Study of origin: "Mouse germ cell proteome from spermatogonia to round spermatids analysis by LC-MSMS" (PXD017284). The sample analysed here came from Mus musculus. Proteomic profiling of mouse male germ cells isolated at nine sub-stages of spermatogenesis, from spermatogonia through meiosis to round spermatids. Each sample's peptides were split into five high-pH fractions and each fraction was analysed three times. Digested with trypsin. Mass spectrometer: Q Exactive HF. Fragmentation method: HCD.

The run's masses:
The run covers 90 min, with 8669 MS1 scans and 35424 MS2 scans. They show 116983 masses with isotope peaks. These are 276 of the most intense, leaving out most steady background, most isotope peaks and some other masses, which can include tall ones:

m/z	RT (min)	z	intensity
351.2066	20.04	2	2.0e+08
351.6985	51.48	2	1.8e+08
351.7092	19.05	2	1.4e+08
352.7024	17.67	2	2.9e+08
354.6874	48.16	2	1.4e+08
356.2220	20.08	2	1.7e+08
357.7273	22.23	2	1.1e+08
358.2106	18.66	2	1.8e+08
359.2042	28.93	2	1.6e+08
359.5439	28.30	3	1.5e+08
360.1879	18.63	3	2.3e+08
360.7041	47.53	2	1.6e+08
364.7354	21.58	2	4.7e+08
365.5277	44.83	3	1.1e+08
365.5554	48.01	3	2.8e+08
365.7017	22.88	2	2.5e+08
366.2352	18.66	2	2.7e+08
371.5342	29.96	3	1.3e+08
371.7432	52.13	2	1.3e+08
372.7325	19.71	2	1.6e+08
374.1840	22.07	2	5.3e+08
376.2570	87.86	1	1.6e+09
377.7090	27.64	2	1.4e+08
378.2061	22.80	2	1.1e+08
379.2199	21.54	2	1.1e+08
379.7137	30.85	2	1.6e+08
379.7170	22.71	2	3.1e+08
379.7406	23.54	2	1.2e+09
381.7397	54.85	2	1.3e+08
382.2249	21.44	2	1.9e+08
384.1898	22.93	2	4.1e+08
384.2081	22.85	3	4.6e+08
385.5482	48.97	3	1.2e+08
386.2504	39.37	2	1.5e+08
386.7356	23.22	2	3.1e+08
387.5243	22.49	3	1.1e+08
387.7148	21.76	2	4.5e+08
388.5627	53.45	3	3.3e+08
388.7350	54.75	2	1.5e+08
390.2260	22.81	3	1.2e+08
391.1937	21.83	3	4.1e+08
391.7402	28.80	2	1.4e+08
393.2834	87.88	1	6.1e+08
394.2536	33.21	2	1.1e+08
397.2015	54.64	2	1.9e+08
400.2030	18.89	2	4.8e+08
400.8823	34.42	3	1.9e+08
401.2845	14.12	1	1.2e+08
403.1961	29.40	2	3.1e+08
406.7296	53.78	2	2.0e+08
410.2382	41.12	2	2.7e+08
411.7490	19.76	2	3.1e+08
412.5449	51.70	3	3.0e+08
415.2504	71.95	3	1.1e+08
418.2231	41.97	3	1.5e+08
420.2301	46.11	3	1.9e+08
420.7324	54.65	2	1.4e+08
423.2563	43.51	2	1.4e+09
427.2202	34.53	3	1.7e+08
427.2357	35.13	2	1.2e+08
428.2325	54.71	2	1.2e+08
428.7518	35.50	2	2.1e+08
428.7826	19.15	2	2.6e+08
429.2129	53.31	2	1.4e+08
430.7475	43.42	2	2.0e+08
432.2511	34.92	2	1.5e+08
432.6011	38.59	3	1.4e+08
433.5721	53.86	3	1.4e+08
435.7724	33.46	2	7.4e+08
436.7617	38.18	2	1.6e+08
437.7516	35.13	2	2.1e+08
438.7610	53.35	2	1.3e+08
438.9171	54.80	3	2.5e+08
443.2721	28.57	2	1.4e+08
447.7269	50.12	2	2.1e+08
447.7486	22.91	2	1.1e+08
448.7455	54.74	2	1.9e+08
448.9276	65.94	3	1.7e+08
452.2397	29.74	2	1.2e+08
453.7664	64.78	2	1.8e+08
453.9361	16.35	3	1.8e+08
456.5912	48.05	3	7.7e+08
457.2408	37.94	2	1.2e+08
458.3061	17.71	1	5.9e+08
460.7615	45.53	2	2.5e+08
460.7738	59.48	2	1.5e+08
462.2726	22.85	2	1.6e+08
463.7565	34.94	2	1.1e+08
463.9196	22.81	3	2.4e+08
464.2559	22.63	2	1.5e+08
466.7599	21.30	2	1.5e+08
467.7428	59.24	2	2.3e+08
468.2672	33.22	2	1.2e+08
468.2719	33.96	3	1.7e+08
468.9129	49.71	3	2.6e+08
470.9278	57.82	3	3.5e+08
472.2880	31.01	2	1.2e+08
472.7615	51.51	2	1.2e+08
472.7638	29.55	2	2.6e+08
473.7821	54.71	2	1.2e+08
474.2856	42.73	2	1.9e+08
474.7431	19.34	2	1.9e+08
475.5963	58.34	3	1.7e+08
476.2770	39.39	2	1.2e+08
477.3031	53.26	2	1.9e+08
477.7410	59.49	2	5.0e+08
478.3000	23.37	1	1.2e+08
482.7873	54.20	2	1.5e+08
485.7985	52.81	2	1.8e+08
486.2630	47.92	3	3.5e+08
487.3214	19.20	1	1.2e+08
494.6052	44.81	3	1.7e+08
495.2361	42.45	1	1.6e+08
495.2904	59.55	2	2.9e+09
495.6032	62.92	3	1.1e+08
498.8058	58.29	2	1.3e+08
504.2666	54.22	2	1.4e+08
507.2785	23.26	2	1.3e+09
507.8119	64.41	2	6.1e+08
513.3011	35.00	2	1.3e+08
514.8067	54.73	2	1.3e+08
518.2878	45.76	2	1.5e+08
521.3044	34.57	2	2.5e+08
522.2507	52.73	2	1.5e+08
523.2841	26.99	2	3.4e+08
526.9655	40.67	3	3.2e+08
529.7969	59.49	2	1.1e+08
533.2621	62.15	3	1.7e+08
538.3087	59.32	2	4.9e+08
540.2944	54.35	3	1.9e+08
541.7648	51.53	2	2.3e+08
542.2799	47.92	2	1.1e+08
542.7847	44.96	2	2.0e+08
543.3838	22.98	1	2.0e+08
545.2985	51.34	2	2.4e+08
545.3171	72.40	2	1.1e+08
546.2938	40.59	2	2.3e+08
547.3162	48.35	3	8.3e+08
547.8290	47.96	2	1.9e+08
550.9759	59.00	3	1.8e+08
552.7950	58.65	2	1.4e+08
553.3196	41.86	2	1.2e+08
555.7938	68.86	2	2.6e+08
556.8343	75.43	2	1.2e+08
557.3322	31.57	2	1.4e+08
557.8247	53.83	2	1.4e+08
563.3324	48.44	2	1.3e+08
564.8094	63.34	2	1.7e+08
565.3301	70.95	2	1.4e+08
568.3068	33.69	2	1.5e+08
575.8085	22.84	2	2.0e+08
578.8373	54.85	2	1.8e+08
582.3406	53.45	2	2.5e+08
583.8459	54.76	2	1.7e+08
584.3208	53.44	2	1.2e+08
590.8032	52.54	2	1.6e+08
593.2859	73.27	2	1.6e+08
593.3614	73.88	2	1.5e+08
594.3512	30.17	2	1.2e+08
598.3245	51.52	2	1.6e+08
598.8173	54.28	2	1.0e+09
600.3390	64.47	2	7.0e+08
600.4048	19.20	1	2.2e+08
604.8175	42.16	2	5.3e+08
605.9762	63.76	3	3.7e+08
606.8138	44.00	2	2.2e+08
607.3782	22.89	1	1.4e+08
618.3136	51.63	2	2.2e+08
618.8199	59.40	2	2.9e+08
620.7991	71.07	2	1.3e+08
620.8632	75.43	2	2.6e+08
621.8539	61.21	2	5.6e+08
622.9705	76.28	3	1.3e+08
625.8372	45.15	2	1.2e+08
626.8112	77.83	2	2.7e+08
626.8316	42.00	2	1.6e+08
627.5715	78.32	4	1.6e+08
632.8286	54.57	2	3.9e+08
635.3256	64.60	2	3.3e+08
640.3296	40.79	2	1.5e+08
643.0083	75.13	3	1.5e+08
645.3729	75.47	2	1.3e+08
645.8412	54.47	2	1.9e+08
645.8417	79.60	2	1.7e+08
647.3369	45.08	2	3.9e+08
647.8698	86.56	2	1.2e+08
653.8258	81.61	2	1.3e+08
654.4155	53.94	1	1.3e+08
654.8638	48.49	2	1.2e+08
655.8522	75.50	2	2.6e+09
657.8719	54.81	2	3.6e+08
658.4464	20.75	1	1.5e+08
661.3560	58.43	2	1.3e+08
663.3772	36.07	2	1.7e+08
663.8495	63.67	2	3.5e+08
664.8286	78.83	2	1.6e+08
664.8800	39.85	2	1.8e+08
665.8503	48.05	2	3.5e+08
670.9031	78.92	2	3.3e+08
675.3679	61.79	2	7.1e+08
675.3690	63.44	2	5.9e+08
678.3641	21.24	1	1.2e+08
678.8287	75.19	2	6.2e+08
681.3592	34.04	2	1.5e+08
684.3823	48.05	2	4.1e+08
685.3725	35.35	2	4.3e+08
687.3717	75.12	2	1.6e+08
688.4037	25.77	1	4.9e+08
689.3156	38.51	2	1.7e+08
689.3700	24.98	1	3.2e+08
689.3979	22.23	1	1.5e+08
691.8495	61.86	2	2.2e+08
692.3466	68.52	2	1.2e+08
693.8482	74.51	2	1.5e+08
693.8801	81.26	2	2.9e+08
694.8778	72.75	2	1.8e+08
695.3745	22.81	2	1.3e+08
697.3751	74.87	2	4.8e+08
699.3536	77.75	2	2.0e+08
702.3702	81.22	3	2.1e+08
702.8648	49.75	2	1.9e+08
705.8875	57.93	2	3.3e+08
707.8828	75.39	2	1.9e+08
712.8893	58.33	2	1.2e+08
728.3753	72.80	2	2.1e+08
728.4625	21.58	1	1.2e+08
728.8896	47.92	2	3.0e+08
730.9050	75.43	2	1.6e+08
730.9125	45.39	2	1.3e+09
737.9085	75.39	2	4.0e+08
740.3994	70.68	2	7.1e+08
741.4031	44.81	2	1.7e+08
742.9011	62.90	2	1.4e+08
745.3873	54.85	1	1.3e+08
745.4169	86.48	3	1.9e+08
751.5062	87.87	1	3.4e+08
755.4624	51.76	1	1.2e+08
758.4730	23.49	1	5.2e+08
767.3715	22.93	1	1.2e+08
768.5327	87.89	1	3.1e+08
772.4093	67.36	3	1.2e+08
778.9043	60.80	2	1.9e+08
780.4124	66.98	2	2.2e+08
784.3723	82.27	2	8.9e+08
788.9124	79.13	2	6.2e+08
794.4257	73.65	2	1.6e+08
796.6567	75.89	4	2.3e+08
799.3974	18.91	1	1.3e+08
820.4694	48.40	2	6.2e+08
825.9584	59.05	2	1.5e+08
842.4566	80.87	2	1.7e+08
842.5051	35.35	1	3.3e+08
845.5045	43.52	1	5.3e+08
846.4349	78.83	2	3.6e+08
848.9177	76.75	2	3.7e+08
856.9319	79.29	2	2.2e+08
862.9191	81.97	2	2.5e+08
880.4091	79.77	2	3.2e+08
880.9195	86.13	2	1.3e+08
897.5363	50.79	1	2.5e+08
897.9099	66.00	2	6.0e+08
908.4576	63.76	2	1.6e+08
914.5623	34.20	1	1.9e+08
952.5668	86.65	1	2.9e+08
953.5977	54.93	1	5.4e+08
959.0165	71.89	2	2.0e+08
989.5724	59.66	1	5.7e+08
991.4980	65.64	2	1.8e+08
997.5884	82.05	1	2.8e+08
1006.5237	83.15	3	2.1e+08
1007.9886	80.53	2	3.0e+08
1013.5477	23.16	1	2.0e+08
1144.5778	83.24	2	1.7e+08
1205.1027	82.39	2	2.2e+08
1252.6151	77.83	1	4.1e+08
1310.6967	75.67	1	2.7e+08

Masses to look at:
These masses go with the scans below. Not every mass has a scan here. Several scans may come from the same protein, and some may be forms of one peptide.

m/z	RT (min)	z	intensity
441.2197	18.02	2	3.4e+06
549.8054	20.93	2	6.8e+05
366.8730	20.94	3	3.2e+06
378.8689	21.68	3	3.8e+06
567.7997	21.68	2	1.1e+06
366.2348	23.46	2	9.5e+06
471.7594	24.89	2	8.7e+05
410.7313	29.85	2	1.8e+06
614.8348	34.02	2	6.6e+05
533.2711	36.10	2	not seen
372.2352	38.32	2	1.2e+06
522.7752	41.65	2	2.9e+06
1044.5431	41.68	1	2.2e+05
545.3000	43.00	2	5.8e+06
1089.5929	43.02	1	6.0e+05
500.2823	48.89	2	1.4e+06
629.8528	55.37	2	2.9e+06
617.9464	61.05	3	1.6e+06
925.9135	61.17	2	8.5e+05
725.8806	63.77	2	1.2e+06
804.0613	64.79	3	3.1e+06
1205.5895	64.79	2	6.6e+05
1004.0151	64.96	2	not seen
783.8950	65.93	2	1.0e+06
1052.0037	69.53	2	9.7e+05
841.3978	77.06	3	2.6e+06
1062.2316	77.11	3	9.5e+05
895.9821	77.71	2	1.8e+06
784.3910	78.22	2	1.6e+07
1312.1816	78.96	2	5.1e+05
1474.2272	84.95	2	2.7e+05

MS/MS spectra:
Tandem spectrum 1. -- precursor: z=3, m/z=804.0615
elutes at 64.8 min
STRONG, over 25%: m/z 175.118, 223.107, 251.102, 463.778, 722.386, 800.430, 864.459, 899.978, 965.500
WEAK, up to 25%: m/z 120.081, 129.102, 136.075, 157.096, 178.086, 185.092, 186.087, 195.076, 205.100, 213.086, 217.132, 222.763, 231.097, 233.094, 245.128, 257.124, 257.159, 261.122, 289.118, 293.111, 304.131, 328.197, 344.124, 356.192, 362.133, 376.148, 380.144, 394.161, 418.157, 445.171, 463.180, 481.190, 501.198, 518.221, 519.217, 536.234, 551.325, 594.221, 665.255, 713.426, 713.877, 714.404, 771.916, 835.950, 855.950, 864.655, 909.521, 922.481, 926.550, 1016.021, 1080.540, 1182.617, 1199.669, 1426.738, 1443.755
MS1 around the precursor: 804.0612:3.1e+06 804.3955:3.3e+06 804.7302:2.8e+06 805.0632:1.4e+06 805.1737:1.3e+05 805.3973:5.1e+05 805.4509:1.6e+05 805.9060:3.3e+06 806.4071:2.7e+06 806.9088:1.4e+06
Top candidate: SYETMAGAGVPFSAN[+0.9840]GRPLASGIR
Chance of being right: 0.99
Other possibilities: none
Source protein: Metastasis-associated protein MTA2 (Mta2, Q9R190)
Peak identities: 223.107 -> a2, 864.459 -> y18^2, 899.978 -> y19^2, 463.778 -> y9^2, 722.386 -> y14^2, 800.430 -> y16^2, 251.102 -> b2, 965.500 -> y20^2, 175.118 -> y1, 1016.021 -> y21^2, 835.950 -> y17^2, 136.075 -> immonium Y, 926.550 -> y9, 463.180 -> b4-H2O, 1426.738 -> y14-NH3, 713.426 -> y7, 380.144 -> b3, 518.221 -> internal PFSAN[+0.9840], 213.086 -> internal ET-H2O, 481.190 -> b4, 713.877 -> y14-NH3^2, 129.102 -> internal GV-CO, 231.097 -> internal ET, 1080.540 -> y22^2, 771.916 -> y15^2, 293.111 -> internal YE, 328.197 -> y3-NH3, 1182.617 -> y12-NH3, 376.148 -> internal YET-H2O, 233.094 -> b2-H2O, 594.221 -> b5-H2O, 257.124 -> internal AGAG, 217.132 -> internal PF-CO, 120.081 -> immonium F, 909.521 -> y9-NH3, 186.087 -> internal GAG, 394.161 -> internal YET, 362.133 -> b3-H2O, 245.128 -> internal PF, 1443.755 -> y14, 855.950 -> y18-NH3^2, 304.131 -> internal TMA, 157.096 -> internal GV, 665.255 -> b6-H2O

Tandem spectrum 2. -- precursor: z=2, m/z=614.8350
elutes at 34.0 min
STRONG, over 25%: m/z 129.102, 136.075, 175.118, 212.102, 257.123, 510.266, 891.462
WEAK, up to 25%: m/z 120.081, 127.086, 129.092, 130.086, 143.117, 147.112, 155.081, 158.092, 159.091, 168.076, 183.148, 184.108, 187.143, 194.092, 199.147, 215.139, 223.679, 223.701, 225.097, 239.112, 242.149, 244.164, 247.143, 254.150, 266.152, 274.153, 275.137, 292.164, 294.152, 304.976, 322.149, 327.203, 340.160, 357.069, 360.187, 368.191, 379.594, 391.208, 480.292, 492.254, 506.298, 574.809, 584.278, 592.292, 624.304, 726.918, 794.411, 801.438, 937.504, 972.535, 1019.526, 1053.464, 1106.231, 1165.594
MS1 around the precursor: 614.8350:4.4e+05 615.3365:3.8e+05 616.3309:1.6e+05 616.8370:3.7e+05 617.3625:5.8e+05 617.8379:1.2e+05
Top candidate: KYTIVNPGVHT
Chance of being right: 0.99
Other possibilities: none
Source protein: TATA box-binding protein-associated factor RNA polymerase I subunit A (Taf1a, P97357)
Peak identities: 510.266 -> y5, 257.123 -> y2, 136.075 -> immonium Y, 239.112 -> y2-H2O, 292.164 -> b2, 391.208 -> internal PGVH, 937.504 -> y9, 274.153 -> b2-H2O, 492.254 -> y5-H2O, 327.203 -> internal IVN, 624.304 -> y6, 368.191 -> internal VNPG, 294.152 -> internal GVH, 972.535 -> b9, 275.137 -> b2-NH3, 254.150 -> internal PGV, 506.298 -> b4

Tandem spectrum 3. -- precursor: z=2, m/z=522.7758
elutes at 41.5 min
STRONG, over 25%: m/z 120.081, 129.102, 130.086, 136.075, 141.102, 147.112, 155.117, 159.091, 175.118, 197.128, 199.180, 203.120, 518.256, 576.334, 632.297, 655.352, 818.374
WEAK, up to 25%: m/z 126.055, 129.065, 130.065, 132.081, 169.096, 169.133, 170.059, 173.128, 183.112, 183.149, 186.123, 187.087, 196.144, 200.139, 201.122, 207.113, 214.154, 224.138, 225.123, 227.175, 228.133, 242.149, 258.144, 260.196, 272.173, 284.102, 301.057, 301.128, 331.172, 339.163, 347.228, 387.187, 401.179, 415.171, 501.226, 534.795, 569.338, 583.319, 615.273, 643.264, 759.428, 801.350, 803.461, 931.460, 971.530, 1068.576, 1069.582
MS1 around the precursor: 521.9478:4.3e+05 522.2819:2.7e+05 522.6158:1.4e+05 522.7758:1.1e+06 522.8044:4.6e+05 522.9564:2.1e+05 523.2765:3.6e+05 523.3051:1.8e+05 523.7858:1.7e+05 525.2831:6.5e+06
Top candidate: LLWNNQEK
Chance of being right: 0.99
Other possibilities: none
Source protein: Neurofibromin (Nf1, Q04690)
Peak identities: 199.180 -> a2, 159.091 -> immonium W, 129.102 -> y1-H2O, 818.374 -> y6, 632.297 -> y5, 147.112 -> y1, 130.086 -> y1-NH3, 518.256 -> y4, 801.350 -> y6-NH3, 387.187 -> y3-NH3, 931.460 -> y7, 227.175 -> b2, 615.273 -> y5-NH3, 501.226 -> y4-NH3, 415.171 -> internal WNN, 401.179 -> y6-NH3^2, 258.144 -> y2-H2O

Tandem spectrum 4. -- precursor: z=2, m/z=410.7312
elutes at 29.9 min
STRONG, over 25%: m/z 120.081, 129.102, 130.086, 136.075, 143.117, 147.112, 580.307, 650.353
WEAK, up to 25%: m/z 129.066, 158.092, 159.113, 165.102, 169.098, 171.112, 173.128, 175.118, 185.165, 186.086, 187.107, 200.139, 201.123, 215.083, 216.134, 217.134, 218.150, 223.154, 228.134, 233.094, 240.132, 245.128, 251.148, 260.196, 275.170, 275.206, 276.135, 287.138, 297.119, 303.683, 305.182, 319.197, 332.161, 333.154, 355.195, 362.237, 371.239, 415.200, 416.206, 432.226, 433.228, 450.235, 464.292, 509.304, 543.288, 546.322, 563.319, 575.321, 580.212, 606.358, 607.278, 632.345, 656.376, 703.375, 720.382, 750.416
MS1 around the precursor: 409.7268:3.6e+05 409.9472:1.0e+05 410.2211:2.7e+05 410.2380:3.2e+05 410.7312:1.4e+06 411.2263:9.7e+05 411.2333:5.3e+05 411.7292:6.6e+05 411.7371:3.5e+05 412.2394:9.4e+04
Top candidate: AVSLMTAK
Chance of being right: 0.99
Other possibilities: none
Source protein: Ubiquitin carboxyl-terminal hydrolase 34 (Usp34, Q6ZQ93)
Peak identities: 143.117 -> a2, 129.102 -> y1-H2O, 147.112 -> y1, 650.353 -> y6, 130.086 -> y1-NH3, 319.197 -> y3, 218.150 -> y2, 171.112 -> b2, 450.235 -> y4, 201.123 -> y2-NH3, 332.161 -> internal SLM, 200.139 -> y2-H2O, 563.319 -> y5, 632.345 -> y6-H2O, 432.226 -> y4-H2O, 240.132 -> b3-H2O

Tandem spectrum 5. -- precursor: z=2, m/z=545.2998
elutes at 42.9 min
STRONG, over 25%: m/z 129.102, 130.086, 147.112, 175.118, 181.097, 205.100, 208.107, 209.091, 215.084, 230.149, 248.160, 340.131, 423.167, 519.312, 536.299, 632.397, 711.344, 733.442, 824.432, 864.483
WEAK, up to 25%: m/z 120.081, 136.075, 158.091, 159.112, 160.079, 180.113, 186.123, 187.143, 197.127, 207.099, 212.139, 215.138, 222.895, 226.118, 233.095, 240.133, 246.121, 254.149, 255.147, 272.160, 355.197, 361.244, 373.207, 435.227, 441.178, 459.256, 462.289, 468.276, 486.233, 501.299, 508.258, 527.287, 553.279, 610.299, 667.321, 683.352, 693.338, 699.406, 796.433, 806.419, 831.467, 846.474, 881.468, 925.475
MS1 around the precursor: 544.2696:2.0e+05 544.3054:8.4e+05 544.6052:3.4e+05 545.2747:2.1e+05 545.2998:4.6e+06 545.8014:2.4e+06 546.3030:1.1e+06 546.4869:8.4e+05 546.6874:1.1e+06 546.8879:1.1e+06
Top candidate: QPMTLGTITK
Chance of being right: 0.99
Other possibilities: none
Source protein: BCAS3 microtubule associated cell migration factor (Bcas3, Q8CCN5)
Peak identities: 248.160 -> y2, 519.312 -> y5, 129.102 -> y1-H2O, 147.112 -> y1, 209.091 -> b2-NH3, 340.131 -> b3-NH3, 711.344 -> b7-H2O, 208.107 -> b2-H2O, 632.397 -> y6, 130.086 -> y1-NH3, 536.299 -> precursor-H2O^2, 215.084 -> internal MT-H2O, 733.442 -> y7, 205.100 -> internal MT-CO, 824.432 -> b8-H2O, 864.483 -> y8, 230.149 -> y2-H2O, 254.149 -> internal TLG-H2O, 441.178 -> b4-NH3, 373.207 -> internal TLGT, 187.143 -> internal TL-CO, 233.095 -> internal MT, 361.244 -> y3, 215.138 -> internal TL, 272.160 -> internal TLG, 501.299 -> y5-H2O, 610.299 -> b6-H2O, 462.289 -> y4, 925.475 -> b9-H2O, 846.474 -> y8-H2O, 197.127 -> internal TL-H2O, 226.118 -> b2, 553.279 -> b5-H2O

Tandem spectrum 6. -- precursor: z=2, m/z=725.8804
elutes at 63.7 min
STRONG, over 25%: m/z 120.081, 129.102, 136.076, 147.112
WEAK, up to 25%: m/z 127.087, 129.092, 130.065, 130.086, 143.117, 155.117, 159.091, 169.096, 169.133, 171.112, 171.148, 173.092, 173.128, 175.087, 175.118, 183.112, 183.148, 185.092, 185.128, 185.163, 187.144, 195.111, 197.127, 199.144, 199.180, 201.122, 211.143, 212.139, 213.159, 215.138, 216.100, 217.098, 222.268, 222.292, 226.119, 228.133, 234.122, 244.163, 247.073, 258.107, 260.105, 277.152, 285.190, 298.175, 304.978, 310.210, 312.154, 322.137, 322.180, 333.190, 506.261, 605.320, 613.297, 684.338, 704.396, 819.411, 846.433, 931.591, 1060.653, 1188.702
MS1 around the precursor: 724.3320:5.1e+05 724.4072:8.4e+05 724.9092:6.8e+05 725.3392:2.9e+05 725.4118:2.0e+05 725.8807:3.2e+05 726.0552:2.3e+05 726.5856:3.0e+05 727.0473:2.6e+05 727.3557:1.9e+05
Top candidate: not identified

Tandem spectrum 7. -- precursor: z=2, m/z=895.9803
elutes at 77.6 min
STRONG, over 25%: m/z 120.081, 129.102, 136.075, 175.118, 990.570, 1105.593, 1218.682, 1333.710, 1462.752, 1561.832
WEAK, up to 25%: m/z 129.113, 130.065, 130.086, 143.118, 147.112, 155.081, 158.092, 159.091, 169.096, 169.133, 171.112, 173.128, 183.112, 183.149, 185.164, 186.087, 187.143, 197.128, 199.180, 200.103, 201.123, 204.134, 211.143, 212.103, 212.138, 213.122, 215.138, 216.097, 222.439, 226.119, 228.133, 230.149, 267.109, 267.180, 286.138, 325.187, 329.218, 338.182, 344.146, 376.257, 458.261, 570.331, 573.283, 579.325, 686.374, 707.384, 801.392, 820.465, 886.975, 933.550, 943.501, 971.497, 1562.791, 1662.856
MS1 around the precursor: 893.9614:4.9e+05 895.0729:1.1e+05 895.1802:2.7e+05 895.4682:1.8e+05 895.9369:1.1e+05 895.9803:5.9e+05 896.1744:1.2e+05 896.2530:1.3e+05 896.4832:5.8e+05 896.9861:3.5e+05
Top candidate: KTVEDLDGLIQQIYR
Chance of being right: 0.99
Other possibilities: none
Source protein: A-kinase anchor protein 8-like (Akap8l, Q9R0L7)
Peak identities: 990.570 -> y8, 1105.593 -> y9, 1333.710 -> y11, 1218.682 -> y10, 1462.752 -> y12, 175.118 -> y1, 136.075 -> immonium Y, 1561.832 -> y13, 1662.856 -> y14, 707.384 -> y5, 820.465 -> y6, 173.128 -> internal TV-CO, 201.123 -> internal TV, 338.182 -> y2, 573.283 -> b5, 801.392 -> b7, 230.149 -> b2, 212.138 -> b2-H2O, 933.550 -> y7, 971.497 -> b9, 886.975 -> precursor-H2O^2, 458.261 -> b4, 686.374 -> b6, 171.112 -> internal GL, 213.122 -> b2-NH3, 329.218 -> b3, 143.118 -> internal GL-CO, 158.092 -> y1-NH3, 129.113 -> immonium R, 286.138 -> internal LDG, 579.325 -> y4, 344.146 -> internal VED, 183.112 -> internal TV-H2O

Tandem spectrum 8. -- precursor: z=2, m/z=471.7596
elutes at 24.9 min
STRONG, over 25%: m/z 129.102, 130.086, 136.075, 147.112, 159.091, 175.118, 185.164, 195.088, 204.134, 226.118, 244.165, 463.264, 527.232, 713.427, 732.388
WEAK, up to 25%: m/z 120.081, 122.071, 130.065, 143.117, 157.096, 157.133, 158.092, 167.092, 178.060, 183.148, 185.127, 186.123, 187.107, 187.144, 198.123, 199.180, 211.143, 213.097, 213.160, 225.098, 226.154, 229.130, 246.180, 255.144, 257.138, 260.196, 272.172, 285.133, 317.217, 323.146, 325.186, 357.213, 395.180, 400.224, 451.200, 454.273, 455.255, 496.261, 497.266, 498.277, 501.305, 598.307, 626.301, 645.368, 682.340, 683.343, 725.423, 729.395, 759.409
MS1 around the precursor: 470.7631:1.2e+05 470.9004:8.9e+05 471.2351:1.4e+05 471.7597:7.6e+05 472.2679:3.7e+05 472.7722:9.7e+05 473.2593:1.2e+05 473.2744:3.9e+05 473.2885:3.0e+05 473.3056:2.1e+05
Top candidate: HFQNVLGK
Chance of being right: 0.99
Other possibilities: none
Source protein: Transcription initiation factor TFIID subunit 7-like (Taf7l, Q9D3R9)
Peak identities: 129.102 -> y1-H2O, 147.112 -> y1, 204.134 -> y2, 130.086 -> y1-NH3, 527.232 -> b4, 285.133 -> b2, 120.081 -> immonium F, 186.123 -> y2-H2O, 626.301 -> b5, 257.138 -> a2, 317.217 -> y3, 395.180 -> b3-H2O, 187.107 -> y2-NH3, 598.307 -> a5

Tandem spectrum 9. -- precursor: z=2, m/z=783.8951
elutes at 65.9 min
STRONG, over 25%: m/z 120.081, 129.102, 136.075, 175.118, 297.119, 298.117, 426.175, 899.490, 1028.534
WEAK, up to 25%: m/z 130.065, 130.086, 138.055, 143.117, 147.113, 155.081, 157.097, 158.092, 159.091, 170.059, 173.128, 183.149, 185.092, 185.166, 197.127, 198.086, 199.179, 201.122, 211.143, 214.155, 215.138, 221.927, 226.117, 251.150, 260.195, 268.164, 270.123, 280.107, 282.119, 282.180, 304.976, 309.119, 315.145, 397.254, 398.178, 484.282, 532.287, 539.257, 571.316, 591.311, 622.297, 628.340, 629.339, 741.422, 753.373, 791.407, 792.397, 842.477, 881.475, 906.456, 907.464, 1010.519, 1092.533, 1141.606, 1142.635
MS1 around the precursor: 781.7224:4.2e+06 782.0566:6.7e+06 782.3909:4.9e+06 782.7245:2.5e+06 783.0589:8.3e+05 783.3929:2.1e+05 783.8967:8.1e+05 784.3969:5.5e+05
Top candidate: [-17.0265]-QWQIEGTGISSHLK
Chance of being right: 0.99
Other possibilities: none
Source protein: Ubiquitin carboxyl-terminal hydrolase 34 (Usp34, Q6ZQ93)
Peak identities: 426.175 -> b3, 1028.534 -> y10, 298.117 -> b2, 899.490 -> y9, 129.102 -> y1-H2O, 571.316 -> y5, 1141.606 -> y11, 270.123 -> a2, 741.422 -> y7, 173.128 -> internal IS-CO, 1010.519 -> y10-H2O, 130.086 -> y1-NH3, 201.122 -> internal IS, 315.145 -> internal WQ, 484.282 -> y4, 147.113 -> y1, 397.254 -> y3, 539.257 -> b4, 251.150 -> internal HL, 280.107 -> b2-H2O, 398.178 -> a3, 881.475 -> y9-H2O, 842.477 -> y8, 159.091 -> immonium W, 260.195 -> y2

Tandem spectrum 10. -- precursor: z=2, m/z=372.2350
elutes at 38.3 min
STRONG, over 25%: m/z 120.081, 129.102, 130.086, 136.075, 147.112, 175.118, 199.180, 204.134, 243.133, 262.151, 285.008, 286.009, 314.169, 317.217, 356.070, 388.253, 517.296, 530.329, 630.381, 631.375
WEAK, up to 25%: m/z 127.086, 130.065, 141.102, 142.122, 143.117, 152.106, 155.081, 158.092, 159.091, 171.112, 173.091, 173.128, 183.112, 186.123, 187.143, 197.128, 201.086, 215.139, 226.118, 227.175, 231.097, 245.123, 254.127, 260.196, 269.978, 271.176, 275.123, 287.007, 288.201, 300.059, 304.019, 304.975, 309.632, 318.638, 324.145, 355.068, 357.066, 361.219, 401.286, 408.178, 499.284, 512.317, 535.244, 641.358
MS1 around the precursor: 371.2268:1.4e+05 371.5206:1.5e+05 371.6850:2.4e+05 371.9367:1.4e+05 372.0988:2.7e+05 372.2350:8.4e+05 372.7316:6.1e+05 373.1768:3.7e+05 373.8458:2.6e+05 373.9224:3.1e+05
Top candidate: IIEALGK
Chance of being right: 0.60
Other possibilities: LLEALGK (confidence 0.35)
Source protein: Ubiquitin carboxyl-terminal hydrolase 34 (Usp34, Q6ZQ93) (or a close relative)
Peak identities (first sequence): 129.102 -> y1-H2O, 199.180 -> a2, 204.134 -> y2, 147.112 -> y1, 130.086 -> y1-NH3, 517.296 -> y5, 317.217 -> y3, 388.253 -> y4, 314.169 -> internal IEA, 630.381 -> y6, 227.175 -> b2, 499.284 -> y5-H2O, 186.123 -> y2-H2O

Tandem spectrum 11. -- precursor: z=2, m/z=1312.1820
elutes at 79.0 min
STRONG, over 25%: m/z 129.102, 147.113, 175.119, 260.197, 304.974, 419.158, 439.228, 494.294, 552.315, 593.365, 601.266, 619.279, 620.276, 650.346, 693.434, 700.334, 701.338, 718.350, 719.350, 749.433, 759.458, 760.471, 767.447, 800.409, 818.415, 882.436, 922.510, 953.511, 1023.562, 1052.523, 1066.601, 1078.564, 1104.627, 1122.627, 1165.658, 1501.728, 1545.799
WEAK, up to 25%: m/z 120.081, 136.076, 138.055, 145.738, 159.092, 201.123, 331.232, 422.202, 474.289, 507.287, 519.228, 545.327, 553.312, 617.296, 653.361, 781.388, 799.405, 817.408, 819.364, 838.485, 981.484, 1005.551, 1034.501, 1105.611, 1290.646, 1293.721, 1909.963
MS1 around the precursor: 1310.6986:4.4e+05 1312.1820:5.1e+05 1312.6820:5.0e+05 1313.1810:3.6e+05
Top candidate: VFGPTIVAHTVPNPDPVTMFQDIK
Chance of being right: 0.90
Other possibilities: none
Source protein: Rac GTPase-activating protein 1 (Racgap1, Q9WVM1)
Peak identities: 1078.564 -> y9, 1501.728 -> y13, 1545.799 -> b15, 260.197 -> y2, 1104.627 -> b11-H2O, 129.102 -> y1-H2O, 1122.627 -> b11, 147.113 -> y1, 767.447 -> b8-H2O, 1023.562 -> b10, 650.346 -> y5, 922.510 -> b9, 882.436 -> y7, 1052.523 -> b20-NH3^2, 1290.646 -> y11, 1005.551 -> b10-H2O, 120.081 -> immonium F, 781.388 -> y6, 1909.963 -> y17

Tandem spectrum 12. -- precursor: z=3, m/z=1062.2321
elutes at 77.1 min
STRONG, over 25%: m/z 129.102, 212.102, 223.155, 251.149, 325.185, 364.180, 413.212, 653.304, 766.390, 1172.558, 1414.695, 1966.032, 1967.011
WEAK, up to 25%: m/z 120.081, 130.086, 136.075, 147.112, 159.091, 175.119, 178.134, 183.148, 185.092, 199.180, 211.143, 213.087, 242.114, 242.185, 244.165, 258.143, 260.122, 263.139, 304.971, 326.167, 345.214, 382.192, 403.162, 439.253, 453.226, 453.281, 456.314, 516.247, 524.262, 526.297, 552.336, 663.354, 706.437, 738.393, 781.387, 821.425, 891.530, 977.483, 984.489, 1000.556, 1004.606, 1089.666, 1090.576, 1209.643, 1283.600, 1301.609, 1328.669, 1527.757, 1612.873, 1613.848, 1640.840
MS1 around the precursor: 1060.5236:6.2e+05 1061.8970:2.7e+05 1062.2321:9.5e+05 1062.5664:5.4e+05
Top candidate: HLMAAEIPNIKPDILIIESTYGTHIHEK isolated at M+1
Chance of being right: 0.99
Other possibilities: none
Source protein: Cleavage and polyadenylation specificity factor subunit 3 (Cpsf3, Q9QXK7)
Peak identities: 251.149 -> b2, 766.390 -> b7, 223.155 -> a2, 653.304 -> b6, 129.102 -> y1-H2O, 1966.032 -> y17, 212.102 -> internal PN, 364.180 -> b3-H2O, 1414.695 -> y12, 325.185 -> internal IPN, 1172.558 -> y10, 413.212 -> y3, 1301.609 -> y11, 326.167 -> internal PDI, 1090.576 -> b10, 136.075 -> immonium Y, 977.483 -> b9, 183.148 -> internal IP-CO, 382.192 -> b3, 213.087 -> internal PD, 1527.757 -> y13, 453.226 -> b4, 453.281 -> internal PNIK, 524.262 -> b5, 821.425 -> y7, 738.393 -> a7, 439.253 -> internal PDIL, 130.086 -> y1-NH3, 147.112 -> y1, 984.489 -> y8, 1209.643 -> y21^2, 663.354 -> y5, 1640.840 -> y14, 211.143 -> internal IP, 552.336 -> internal PDILI, 185.092 -> internal PD-CO, 403.162 -> internal MAAE, 1283.600 -> y11-H2O, 258.143 -> y2-H2O, 242.185 -> internal IK, 526.297 -> y4

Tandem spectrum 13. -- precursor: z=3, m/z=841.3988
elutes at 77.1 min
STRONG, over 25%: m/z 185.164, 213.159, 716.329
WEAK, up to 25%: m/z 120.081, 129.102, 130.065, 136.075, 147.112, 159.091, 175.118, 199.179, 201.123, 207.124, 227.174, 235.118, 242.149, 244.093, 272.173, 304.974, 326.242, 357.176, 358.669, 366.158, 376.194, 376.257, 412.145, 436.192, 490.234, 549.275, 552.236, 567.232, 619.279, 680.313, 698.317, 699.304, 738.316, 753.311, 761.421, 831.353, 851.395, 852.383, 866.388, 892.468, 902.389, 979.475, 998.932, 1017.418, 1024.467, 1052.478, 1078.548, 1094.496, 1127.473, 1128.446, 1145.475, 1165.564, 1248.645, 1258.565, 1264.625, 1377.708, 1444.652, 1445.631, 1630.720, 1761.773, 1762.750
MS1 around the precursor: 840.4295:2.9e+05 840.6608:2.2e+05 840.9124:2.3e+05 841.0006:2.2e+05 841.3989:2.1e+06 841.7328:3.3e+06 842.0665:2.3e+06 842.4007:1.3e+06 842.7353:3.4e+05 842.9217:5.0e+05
Top candidate: VLLSNPHMWWLQDADPENNSR
Chance of being right: 0.99
Other possibilities: none
Source protein: NEDD8 ultimate buster 1 (Nub1, P54729)
Peak identities: 716.329 -> y6, 185.164 -> a2, 213.159 -> b2, 1017.418 -> y9, 159.091 -> immonium W, 235.118 -> internal PH, 902.389 -> y8, 490.234 -> y4, 831.353 -> y7, 1145.475 -> y10, 358.669 -> y6^2, 175.118 -> y1, 699.304 -> y6-NH3, 1078.548 -> b9, 1258.565 -> y11, 1128.446 -> y10-NH3, 201.123 -> internal LS, 1264.625 -> b10, 1444.652 -> y12, 1630.720 -> y13, 619.279 -> y5, 244.093 -> internal QD, 892.468 -> b8, 207.124 -> internal PH-CO, 366.158 -> internal PHM, 698.317 -> y6-H2O, 242.149 -> internal LQ, 738.316 -> internal PHMWW, 199.179 -> internal LL-CO, 436.192 -> internal SNPH, 227.174 -> internal LL, 1377.708 -> b11, 1761.773 -> y14, 326.242 -> b3, 552.236 -> internal PHMW, 376.194 -> y3, 1127.473 -> y10-H2O, 357.176 -> internal LQD, 761.421 -> b7, 851.395 -> internal PHMWWL

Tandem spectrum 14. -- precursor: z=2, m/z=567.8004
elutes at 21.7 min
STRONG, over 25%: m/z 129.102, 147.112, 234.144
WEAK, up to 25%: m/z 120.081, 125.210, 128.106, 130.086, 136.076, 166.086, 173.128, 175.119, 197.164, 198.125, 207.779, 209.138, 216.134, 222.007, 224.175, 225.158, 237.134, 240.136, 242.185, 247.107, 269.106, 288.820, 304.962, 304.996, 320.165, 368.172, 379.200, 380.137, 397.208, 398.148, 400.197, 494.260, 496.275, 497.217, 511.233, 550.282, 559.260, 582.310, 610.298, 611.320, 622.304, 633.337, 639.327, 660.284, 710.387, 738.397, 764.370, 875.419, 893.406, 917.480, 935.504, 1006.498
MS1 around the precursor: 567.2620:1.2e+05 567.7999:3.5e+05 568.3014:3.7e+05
Top candidate: KLEMHVYSK
Chance of being right: 0.99
Other possibilities: none
Source protein: Cleavage and polyadenylation specificity factor subunit 3 (Cpsf3, Q9QXK7)
Peak identities: 129.102 -> y1-H2O, 234.144 -> y2, 147.112 -> y1, 398.148 -> internal EMH, 397.208 -> y3, 130.086 -> y1-NH3, 639.327 -> b5, 136.076 -> immonium Y, 893.406 -> y7, 738.397 -> b6, 1006.498 -> y8, 511.233 -> internal LEMH, 497.217 -> internal EMHV, 269.106 -> internal MH, 216.134 -> y2-H2O, 633.337 -> y5, 237.134 -> internal HV, 368.172 -> internal MHV, 320.165 -> b5^2, 496.275 -> y4, 380.137 -> internal EMH-H2O, 764.370 -> y6, 224.175 -> b2-H2O, 225.158 -> b2-NH3, 209.138 -> internal HV-CO, 242.185 -> b2, 875.419 -> y7-H2O, 400.197 -> internal HVY, 379.200 -> y3-H2O, 622.304 -> b5-NH3

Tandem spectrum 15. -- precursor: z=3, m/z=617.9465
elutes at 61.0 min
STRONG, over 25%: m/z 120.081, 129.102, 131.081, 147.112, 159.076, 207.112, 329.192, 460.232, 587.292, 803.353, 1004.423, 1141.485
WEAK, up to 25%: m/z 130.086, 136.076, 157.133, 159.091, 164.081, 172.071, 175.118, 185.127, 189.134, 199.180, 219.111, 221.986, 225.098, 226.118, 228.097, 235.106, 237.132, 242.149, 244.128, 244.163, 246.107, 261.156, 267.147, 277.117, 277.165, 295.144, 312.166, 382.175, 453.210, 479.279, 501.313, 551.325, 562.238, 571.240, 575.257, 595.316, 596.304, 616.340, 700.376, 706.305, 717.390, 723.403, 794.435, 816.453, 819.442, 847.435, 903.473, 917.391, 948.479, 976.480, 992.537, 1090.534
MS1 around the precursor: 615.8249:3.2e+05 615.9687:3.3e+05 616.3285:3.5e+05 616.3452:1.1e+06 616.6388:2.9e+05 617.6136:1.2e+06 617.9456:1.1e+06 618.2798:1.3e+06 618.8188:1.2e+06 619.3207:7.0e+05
Top candidate: SASFFAVHSNPMDMPGR isolated at M+1
Chance of being right: 0.99
Other possibilities: none
Source protein: Folliculin-interacting protein 1 (Fnip1, Q68FD7)
Peak identities: 120.081 -> immonium F, 131.081 -> a2, 460.232 -> y4, 159.076 -> b2, 207.112 -> internal SF-CO, 803.353 -> y7, 1004.423 -> y9, 329.192 -> y3, 1141.485 -> y10, 175.118 -> y1, 575.257 -> y5, 235.106 -> internal SF, 312.166 -> y3-NH3, 382.175 -> internal SFF, 917.391 -> y8, 225.098 -> internal HS, 228.097 -> b3-H2O, 571.240 -> y10^2, 246.107 -> b3, 219.111 -> internal FA, 453.210 -> internal ASFF, 237.132 -> internal VH, 295.144 -> internal FF, 267.147 -> internal FF-CO, 706.305 -> y6, 562.238 -> y10-H2O^2

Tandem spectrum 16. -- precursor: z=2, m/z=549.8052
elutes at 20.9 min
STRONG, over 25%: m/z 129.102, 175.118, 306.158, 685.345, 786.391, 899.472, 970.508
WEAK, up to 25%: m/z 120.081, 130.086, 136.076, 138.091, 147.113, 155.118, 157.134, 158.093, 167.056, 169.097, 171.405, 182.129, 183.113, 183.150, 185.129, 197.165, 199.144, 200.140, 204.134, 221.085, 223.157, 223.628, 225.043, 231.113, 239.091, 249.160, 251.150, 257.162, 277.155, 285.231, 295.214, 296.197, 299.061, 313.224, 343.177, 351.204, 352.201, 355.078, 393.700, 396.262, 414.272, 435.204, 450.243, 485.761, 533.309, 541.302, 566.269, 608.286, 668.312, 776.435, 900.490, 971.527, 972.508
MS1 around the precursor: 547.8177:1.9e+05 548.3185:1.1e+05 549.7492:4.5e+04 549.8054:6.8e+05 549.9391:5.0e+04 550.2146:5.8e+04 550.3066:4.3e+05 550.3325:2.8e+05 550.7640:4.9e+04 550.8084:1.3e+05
Top candidate: KALTHLEMR
Chance of being right: 0.99
Other possibilities: none
Source protein: Metastasis-associated protein MTA2 (Mta2, Q9R190)
Peak identities: 175.118 -> y1, 786.391 -> y6, 970.508 -> y8, 685.345 -> y5, 306.158 -> y2, 899.472 -> y7, 343.177 -> y5^2, 435.204 -> y3, 295.214 -> b3-H2O, 393.700 -> y6^2, 158.093 -> y1-NH3, 185.129 -> internal AL, 313.224 -> b3, 251.150 -> internal HL, 352.201 -> internal LTH, 485.761 -> y8^2, 541.302 -> precursor-NH3^2, 200.140 -> b2, 157.134 -> internal AL-CO, 182.129 -> b2-H2O, 450.243 -> y7^2, 183.113 -> b2-NH3, 223.157 -> internal HL-CO, 396.262 -> b4-H2O, 668.312 -> y5-NH3, 296.197 -> b3-NH3, 285.231 -> a3, 776.435 -> b7-NH3, 414.272 -> b4

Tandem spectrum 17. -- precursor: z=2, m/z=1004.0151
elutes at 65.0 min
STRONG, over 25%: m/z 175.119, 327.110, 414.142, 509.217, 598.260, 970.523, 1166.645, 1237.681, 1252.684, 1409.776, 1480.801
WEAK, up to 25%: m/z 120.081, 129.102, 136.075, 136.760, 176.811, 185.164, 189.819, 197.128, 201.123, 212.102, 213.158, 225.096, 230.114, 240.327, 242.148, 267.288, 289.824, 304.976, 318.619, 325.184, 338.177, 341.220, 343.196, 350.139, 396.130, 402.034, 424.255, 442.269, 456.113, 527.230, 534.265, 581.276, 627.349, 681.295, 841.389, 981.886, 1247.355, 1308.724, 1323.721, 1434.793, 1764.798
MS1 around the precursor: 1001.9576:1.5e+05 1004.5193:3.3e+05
Top candidate: [+42.0106]-M[+15.9949]HSLATAAPVPTALAQVDR
Chance of being right: 0.99
Other possibilities: none
Source protein: CCR4-NOT transcription complex subunit 9 (Cnot9, Q9JKY0)
Peak identities: 1166.645 -> y11, 175.119 -> y1, 1237.681 -> y12, 509.217 -> b4-H2O, 598.260 -> b5, 1480.801 -> y15, 1409.776 -> y14, 970.523 -> y9, 327.110 -> b2, 414.142 -> b3, 527.230 -> b4, 1308.724 -> y13, 841.389 -> b8, 396.130 -> b3-H2O, 681.295 -> b6-H2O, 225.096 -> internal HS, 534.265 -> b5-CH4SO, 201.123 -> internal SL, 197.128 -> internal PV

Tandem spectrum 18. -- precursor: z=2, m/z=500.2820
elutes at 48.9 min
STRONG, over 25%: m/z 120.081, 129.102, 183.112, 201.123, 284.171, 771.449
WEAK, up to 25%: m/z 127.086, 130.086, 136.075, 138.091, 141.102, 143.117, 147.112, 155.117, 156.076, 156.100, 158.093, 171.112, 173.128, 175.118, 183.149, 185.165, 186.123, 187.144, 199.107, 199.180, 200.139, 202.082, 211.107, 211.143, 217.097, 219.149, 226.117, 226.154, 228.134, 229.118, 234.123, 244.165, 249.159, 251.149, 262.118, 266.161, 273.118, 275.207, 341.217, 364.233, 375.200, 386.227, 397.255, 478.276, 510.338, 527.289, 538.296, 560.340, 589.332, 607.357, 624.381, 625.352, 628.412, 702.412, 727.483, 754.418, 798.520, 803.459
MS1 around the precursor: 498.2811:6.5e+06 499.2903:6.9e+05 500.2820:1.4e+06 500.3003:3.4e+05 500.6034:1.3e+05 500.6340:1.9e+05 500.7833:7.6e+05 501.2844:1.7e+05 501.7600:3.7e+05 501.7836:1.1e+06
Top candidate: EVFNLLHK
Chance of being right: 0.95
Other possibilities: none
Source protein: U3 small nucleolar RNA-associated protein 14 homolog A (Utp14a, Q640M1) (or a close relative)
Peak identities: 120.081 -> immonium F, 201.123 -> a2, 284.171 -> y2, 129.102 -> y1-H2O, 771.449 -> y6, 147.112 -> y1, 266.161 -> y2-H2O, 262.118 -> internal FN, 200.139 -> internal NL-CO, 130.086 -> y1-NH3, 624.381 -> y5, 397.255 -> y3, 251.149 -> internal LH, 375.200 -> internal FNL, 510.338 -> y4, 229.118 -> b2, 607.357 -> y5-NH3, 211.107 -> b2-H2O, 228.134 -> internal NL, 364.233 -> internal LLH, 754.418 -> y6-NH3, 234.123 -> internal FN-CO, 386.227 -> y6^2, 478.276 -> internal NLLH, 341.217 -> internal NLL

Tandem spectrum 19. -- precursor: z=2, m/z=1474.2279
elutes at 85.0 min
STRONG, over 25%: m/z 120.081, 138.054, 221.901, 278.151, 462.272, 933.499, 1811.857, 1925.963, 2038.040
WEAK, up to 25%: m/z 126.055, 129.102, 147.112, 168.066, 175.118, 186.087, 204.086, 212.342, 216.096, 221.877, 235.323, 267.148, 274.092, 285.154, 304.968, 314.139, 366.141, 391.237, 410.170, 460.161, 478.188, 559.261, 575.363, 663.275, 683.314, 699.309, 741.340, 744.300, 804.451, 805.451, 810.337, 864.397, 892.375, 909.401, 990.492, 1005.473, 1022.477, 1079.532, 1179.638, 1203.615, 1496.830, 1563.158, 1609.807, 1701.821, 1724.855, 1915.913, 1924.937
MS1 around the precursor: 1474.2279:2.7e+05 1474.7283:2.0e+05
Top candidate: FFDSQGQVLLSDSNTQFVEQTIAIMK isolated at M+1
Chance of being right: 0.99
Other possibilities: none
Source protein: Neurofibromin (Nf1, Q04690)
Peak identities: 120.081 -> immonium F, 1811.857 -> y16, 462.272 -> y4, 933.499 -> y8, 278.151 -> y2, 2038.040 -> y18, 285.154 -> internal GQV, 909.401 -> b8, 1924.937 -> y17, 216.096 -> internal SQ, 1179.638 -> y10, 1609.807 -> y14, 147.112 -> y1, 1022.477 -> b9, 391.237 -> y3, 267.148 -> a2, 129.102 -> y1-H2O, 1724.855 -> y15, 810.337 -> b7, 1005.473 -> b9-NH3, 805.451 -> y7 iso1, 804.451 -> y7, 478.188 -> internal FDSQ, 892.375 -> b8-NH3, 186.087 -> internal QG, 410.170 -> b3, 575.363 -> y5

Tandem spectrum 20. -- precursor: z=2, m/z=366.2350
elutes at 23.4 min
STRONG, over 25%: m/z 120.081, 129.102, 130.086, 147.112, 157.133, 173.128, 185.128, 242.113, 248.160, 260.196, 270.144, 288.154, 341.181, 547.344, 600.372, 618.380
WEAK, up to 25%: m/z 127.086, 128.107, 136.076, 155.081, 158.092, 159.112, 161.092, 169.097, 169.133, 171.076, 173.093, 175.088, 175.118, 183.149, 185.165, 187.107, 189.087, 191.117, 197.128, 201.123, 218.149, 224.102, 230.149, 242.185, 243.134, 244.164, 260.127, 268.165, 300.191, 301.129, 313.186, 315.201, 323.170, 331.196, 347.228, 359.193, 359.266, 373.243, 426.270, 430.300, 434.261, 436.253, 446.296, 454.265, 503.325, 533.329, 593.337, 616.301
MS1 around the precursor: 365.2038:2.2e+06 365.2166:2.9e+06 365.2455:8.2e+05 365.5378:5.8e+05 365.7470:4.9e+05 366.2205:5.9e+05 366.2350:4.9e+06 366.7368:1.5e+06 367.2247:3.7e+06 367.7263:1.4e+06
Top candidate: LATSVIK
Chance of being right: 0.50
Other possibilities: LATSVLK (confidence 0.50)
Source protein: Ubiquitin carboxyl-terminal hydrolase 34 (Usp34, Q6ZQ93) (or a close relative)
Peak identities (first sequence): 129.102 -> y1-H2O, 147.112 -> y1, 157.133 -> a2, 260.196 -> y2, 270.144 -> internal TSV-H2O, 618.380 -> y6, 547.344 -> y5, 130.086 -> y1-NH3, 288.154 -> internal TSV, 185.128 -> b2, 600.372 -> y6-H2O, 359.193 -> internal ATSV, 446.296 -> y4, 359.266 -> y3, 242.185 -> y2-H2O, 268.165 -> b3-H2O, 454.265 -> b5-H2O, 300.191 -> internal SVI

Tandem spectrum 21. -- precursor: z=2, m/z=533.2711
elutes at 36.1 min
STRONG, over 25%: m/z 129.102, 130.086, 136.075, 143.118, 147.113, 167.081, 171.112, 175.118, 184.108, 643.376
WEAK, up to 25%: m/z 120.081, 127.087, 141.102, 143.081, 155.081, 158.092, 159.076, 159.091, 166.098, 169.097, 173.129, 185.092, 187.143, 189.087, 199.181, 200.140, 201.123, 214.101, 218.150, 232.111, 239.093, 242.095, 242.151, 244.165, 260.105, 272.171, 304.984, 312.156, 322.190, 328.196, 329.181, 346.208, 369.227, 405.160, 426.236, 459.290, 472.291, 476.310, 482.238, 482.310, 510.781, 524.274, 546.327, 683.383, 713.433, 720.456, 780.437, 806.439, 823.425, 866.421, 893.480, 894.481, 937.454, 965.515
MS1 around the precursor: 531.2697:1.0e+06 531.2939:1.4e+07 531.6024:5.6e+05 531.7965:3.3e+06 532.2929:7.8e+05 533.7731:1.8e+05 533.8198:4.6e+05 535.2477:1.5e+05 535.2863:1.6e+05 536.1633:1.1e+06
Top candidate: QMYPSIQAK
Chance of being right: 0.99
Other possibilities: none
Source protein: Neurofibromin (Nf1, Q04690)
Peak identities: 136.075 -> immonium Y, 129.102 -> y1-H2O, 643.376 -> y6, 167.081 -> internal PS-H2O, 147.113 -> y1, 130.086 -> y1-NH3, 322.190 -> y6^2, 546.327 -> y5, 242.095 -> b2-H2O, 329.181 -> y3-NH3, 232.111 -> a2, 218.150 -> y2, 346.208 -> y3, 426.236 -> internal PSIQ, 806.439 -> y7, 260.105 -> b2, 242.151 -> internal IQ, 185.092 -> internal PS, 328.196 -> y3-H2O, 405.160 -> b3-H2O, 200.140 -> y2-H2O, 459.290 -> y4, 201.123 -> y2-NH3

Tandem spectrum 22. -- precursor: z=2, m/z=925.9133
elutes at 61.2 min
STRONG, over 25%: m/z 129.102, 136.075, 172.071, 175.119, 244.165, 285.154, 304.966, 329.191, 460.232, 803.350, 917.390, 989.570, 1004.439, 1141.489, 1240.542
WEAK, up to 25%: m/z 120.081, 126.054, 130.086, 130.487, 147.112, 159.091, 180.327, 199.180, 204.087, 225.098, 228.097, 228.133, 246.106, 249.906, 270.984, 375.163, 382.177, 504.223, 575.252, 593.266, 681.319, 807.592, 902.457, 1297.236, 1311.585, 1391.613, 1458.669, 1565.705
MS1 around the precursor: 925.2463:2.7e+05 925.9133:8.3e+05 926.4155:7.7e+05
Top candidate: SASFFAVHSNPMDMPGR
Chance of being right: 0.99
Other possibilities: none
Source protein: Folliculin-interacting protein 1 (Fnip1, Q68FD7)
Peak identities: 1141.489 -> y10, 460.232 -> y4, 1004.439 -> y9, 803.350 -> y7, 329.191 -> y3, 917.390 -> y8, 1240.542 -> y11, 175.119 -> y1, 375.163 -> b4-H2O, 120.081 -> immonium F, 575.252 -> y5, 1311.585 -> y12, 593.266 -> b6-H2O, 1458.669 -> y13, 1391.613 -> b13, 246.106 -> b3, 228.097 -> b3-H2O, 382.177 -> internal SFF, 225.098 -> internal HS

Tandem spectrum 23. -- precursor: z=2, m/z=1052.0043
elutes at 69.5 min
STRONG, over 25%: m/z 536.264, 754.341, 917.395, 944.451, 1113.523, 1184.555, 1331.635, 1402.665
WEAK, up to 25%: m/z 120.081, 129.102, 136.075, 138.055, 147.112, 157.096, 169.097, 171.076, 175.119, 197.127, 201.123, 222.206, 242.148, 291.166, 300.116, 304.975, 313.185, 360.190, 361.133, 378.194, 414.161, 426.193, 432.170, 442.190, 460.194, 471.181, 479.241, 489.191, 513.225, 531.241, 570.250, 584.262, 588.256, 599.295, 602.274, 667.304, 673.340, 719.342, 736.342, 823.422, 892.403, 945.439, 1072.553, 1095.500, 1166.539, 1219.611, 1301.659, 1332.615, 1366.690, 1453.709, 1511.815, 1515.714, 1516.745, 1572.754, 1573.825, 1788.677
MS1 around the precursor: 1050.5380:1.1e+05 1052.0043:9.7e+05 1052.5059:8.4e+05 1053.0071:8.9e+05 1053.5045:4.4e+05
Top candidate: VGSTDAGIAFAPVYSMGTSSGK
Chance of being right: 0.99
Other possibilities: none
Source protein: Probable JmjC domain-containing histone demethylation protein 2C (Jmjd1c, Q69ZK6)
Peak identities: 1113.523 -> y11, 1402.665 -> y14, 1184.555 -> y12, 754.341 -> y8, 1331.635 -> y13, 536.264 -> y6, 917.395 -> y9, 1572.754 -> y16, 667.304 -> y7, 129.102 -> a2, 378.194 -> y4, 242.148 -> internal AGI, 570.250 -> b7-H2O, 136.075 -> immonium Y, 588.256 -> b7, 1095.500 -> y11-H2O, 197.127 -> internal PV, 736.342 -> y8-H2O, 1515.714 -> y15, 460.194 -> b5, 120.081 -> immonium F, 442.190 -> b5-H2O, 479.241 -> y5, 360.190 -> y4-H2O, 513.225 -> b6-H2O, 1166.539 -> y12-H2O, 169.097 -> internal AP, 584.262 -> y12-NH3^2, 157.096 -> b2, 361.133 -> internal GSTD, 291.166 -> y3, 147.112 -> y1, 313.185 -> internal AGIA, 531.241 -> b6

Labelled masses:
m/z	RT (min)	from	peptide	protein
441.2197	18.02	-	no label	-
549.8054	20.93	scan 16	KALTHLEMR	Mta2
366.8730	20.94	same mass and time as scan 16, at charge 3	KALTHLEMR	Mta2
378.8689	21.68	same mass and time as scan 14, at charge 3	KLEMHVYSK	Cpsf3
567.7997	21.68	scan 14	KLEMHVYSK	Cpsf3
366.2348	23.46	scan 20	LATSVIK (I or L uncertain)	Usp34 (or a close relative)
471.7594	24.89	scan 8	HFQNVLGK	Taf7l
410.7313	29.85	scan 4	AVSLMTAK	Usp34
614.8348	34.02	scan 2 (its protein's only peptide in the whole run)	KYTIVNPGVHT	Taf1a (rests on one peptide)
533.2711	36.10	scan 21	QMYPSIQAK	Nf1
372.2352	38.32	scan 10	IIEALGK (I or L uncertain)	Usp34 (or a close relative)
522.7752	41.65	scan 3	LLWNNQEK	Nf1
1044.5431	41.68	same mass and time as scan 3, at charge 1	LLWNNQEK	Nf1
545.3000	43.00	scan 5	QPMTLGTITK	Bcas3
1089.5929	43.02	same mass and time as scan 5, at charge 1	QPMTLGTITK	Bcas3
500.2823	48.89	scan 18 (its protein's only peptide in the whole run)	EVFNLLHK	Utp14a (or a close relative) (rests on one peptide)
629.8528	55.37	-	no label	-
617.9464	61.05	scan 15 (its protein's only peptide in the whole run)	SASFFAVHSNPMDMPGR isolated at M+1	Fnip1 (rests on one peptide)
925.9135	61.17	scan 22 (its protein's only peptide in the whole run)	SASFFAVHSNPMDMPGR	Fnip1 (rests on one peptide)
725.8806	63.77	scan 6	no label	-
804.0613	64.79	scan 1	SYETMAGAGVPFSAN[+0.9840]GRPLASGIR	Mta2
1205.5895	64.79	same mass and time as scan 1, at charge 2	SYETMAGAGVPFSAN[+0.9840]GRPLASGIR	Mta2
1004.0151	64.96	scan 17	[+42.0106]-M[+15.9949]HSLATAAPVPTALAQVDR	Cnot9
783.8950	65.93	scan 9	[-17.0265]-QWQIEGTGISSHLK	Usp34
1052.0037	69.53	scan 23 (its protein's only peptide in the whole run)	VGSTDAGIAFAPVYSMGTSSGK	Jmjd1c (rests on one peptide)
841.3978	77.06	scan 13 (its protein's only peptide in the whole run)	VLLSNPHMWWLQDADPENNSR	Nub1 (rests on one peptide)
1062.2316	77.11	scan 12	HLMAAEIPNIKPDILIIESTYGTHIHEK isolated at M+1	Cpsf3
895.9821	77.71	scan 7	KTVEDLDGLIQQIYR	Akap8l
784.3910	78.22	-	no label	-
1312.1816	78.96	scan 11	VFGPTIVAHTVPNPDPVTMFQDIK	Racgap1
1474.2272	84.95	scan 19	FFDSQGQVLLSDSNTQFVEQTIAIMK isolated at M+1	Nf1

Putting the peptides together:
- Scans 1 and 16: 2 peptides of Metastasis-associated protein MTA2 (Mta2, Q9R190). These scans cover residues 561-584 and 618-626 of its 668 residues.
- Scans 3, 19 and 21: 3 peptides of Neurofibromin (Nf1, Q04690). These scans cover residues 946-971, 1512-1519 and 1989-1997 of its 2841 residues.
- Scans 4, 9, 10 and 20: 4 peptides of Ubiquitin carboxyl-terminal hydrolase 34 (Usp34, Q6ZQ93). These scans cover residues 1225-1238, 1480-1486, 1830-1836 and 2336-2343 of its 3582 residues. 2 of the peptides could also come from a close relative.
- Scans 12 and 14: 2 peptides of Cleavage and polyadenylation specificity factor subunit 3 (Cpsf3, Q9QXK7). These scans cover residues 187-214 and 604-612 of its 684 residues.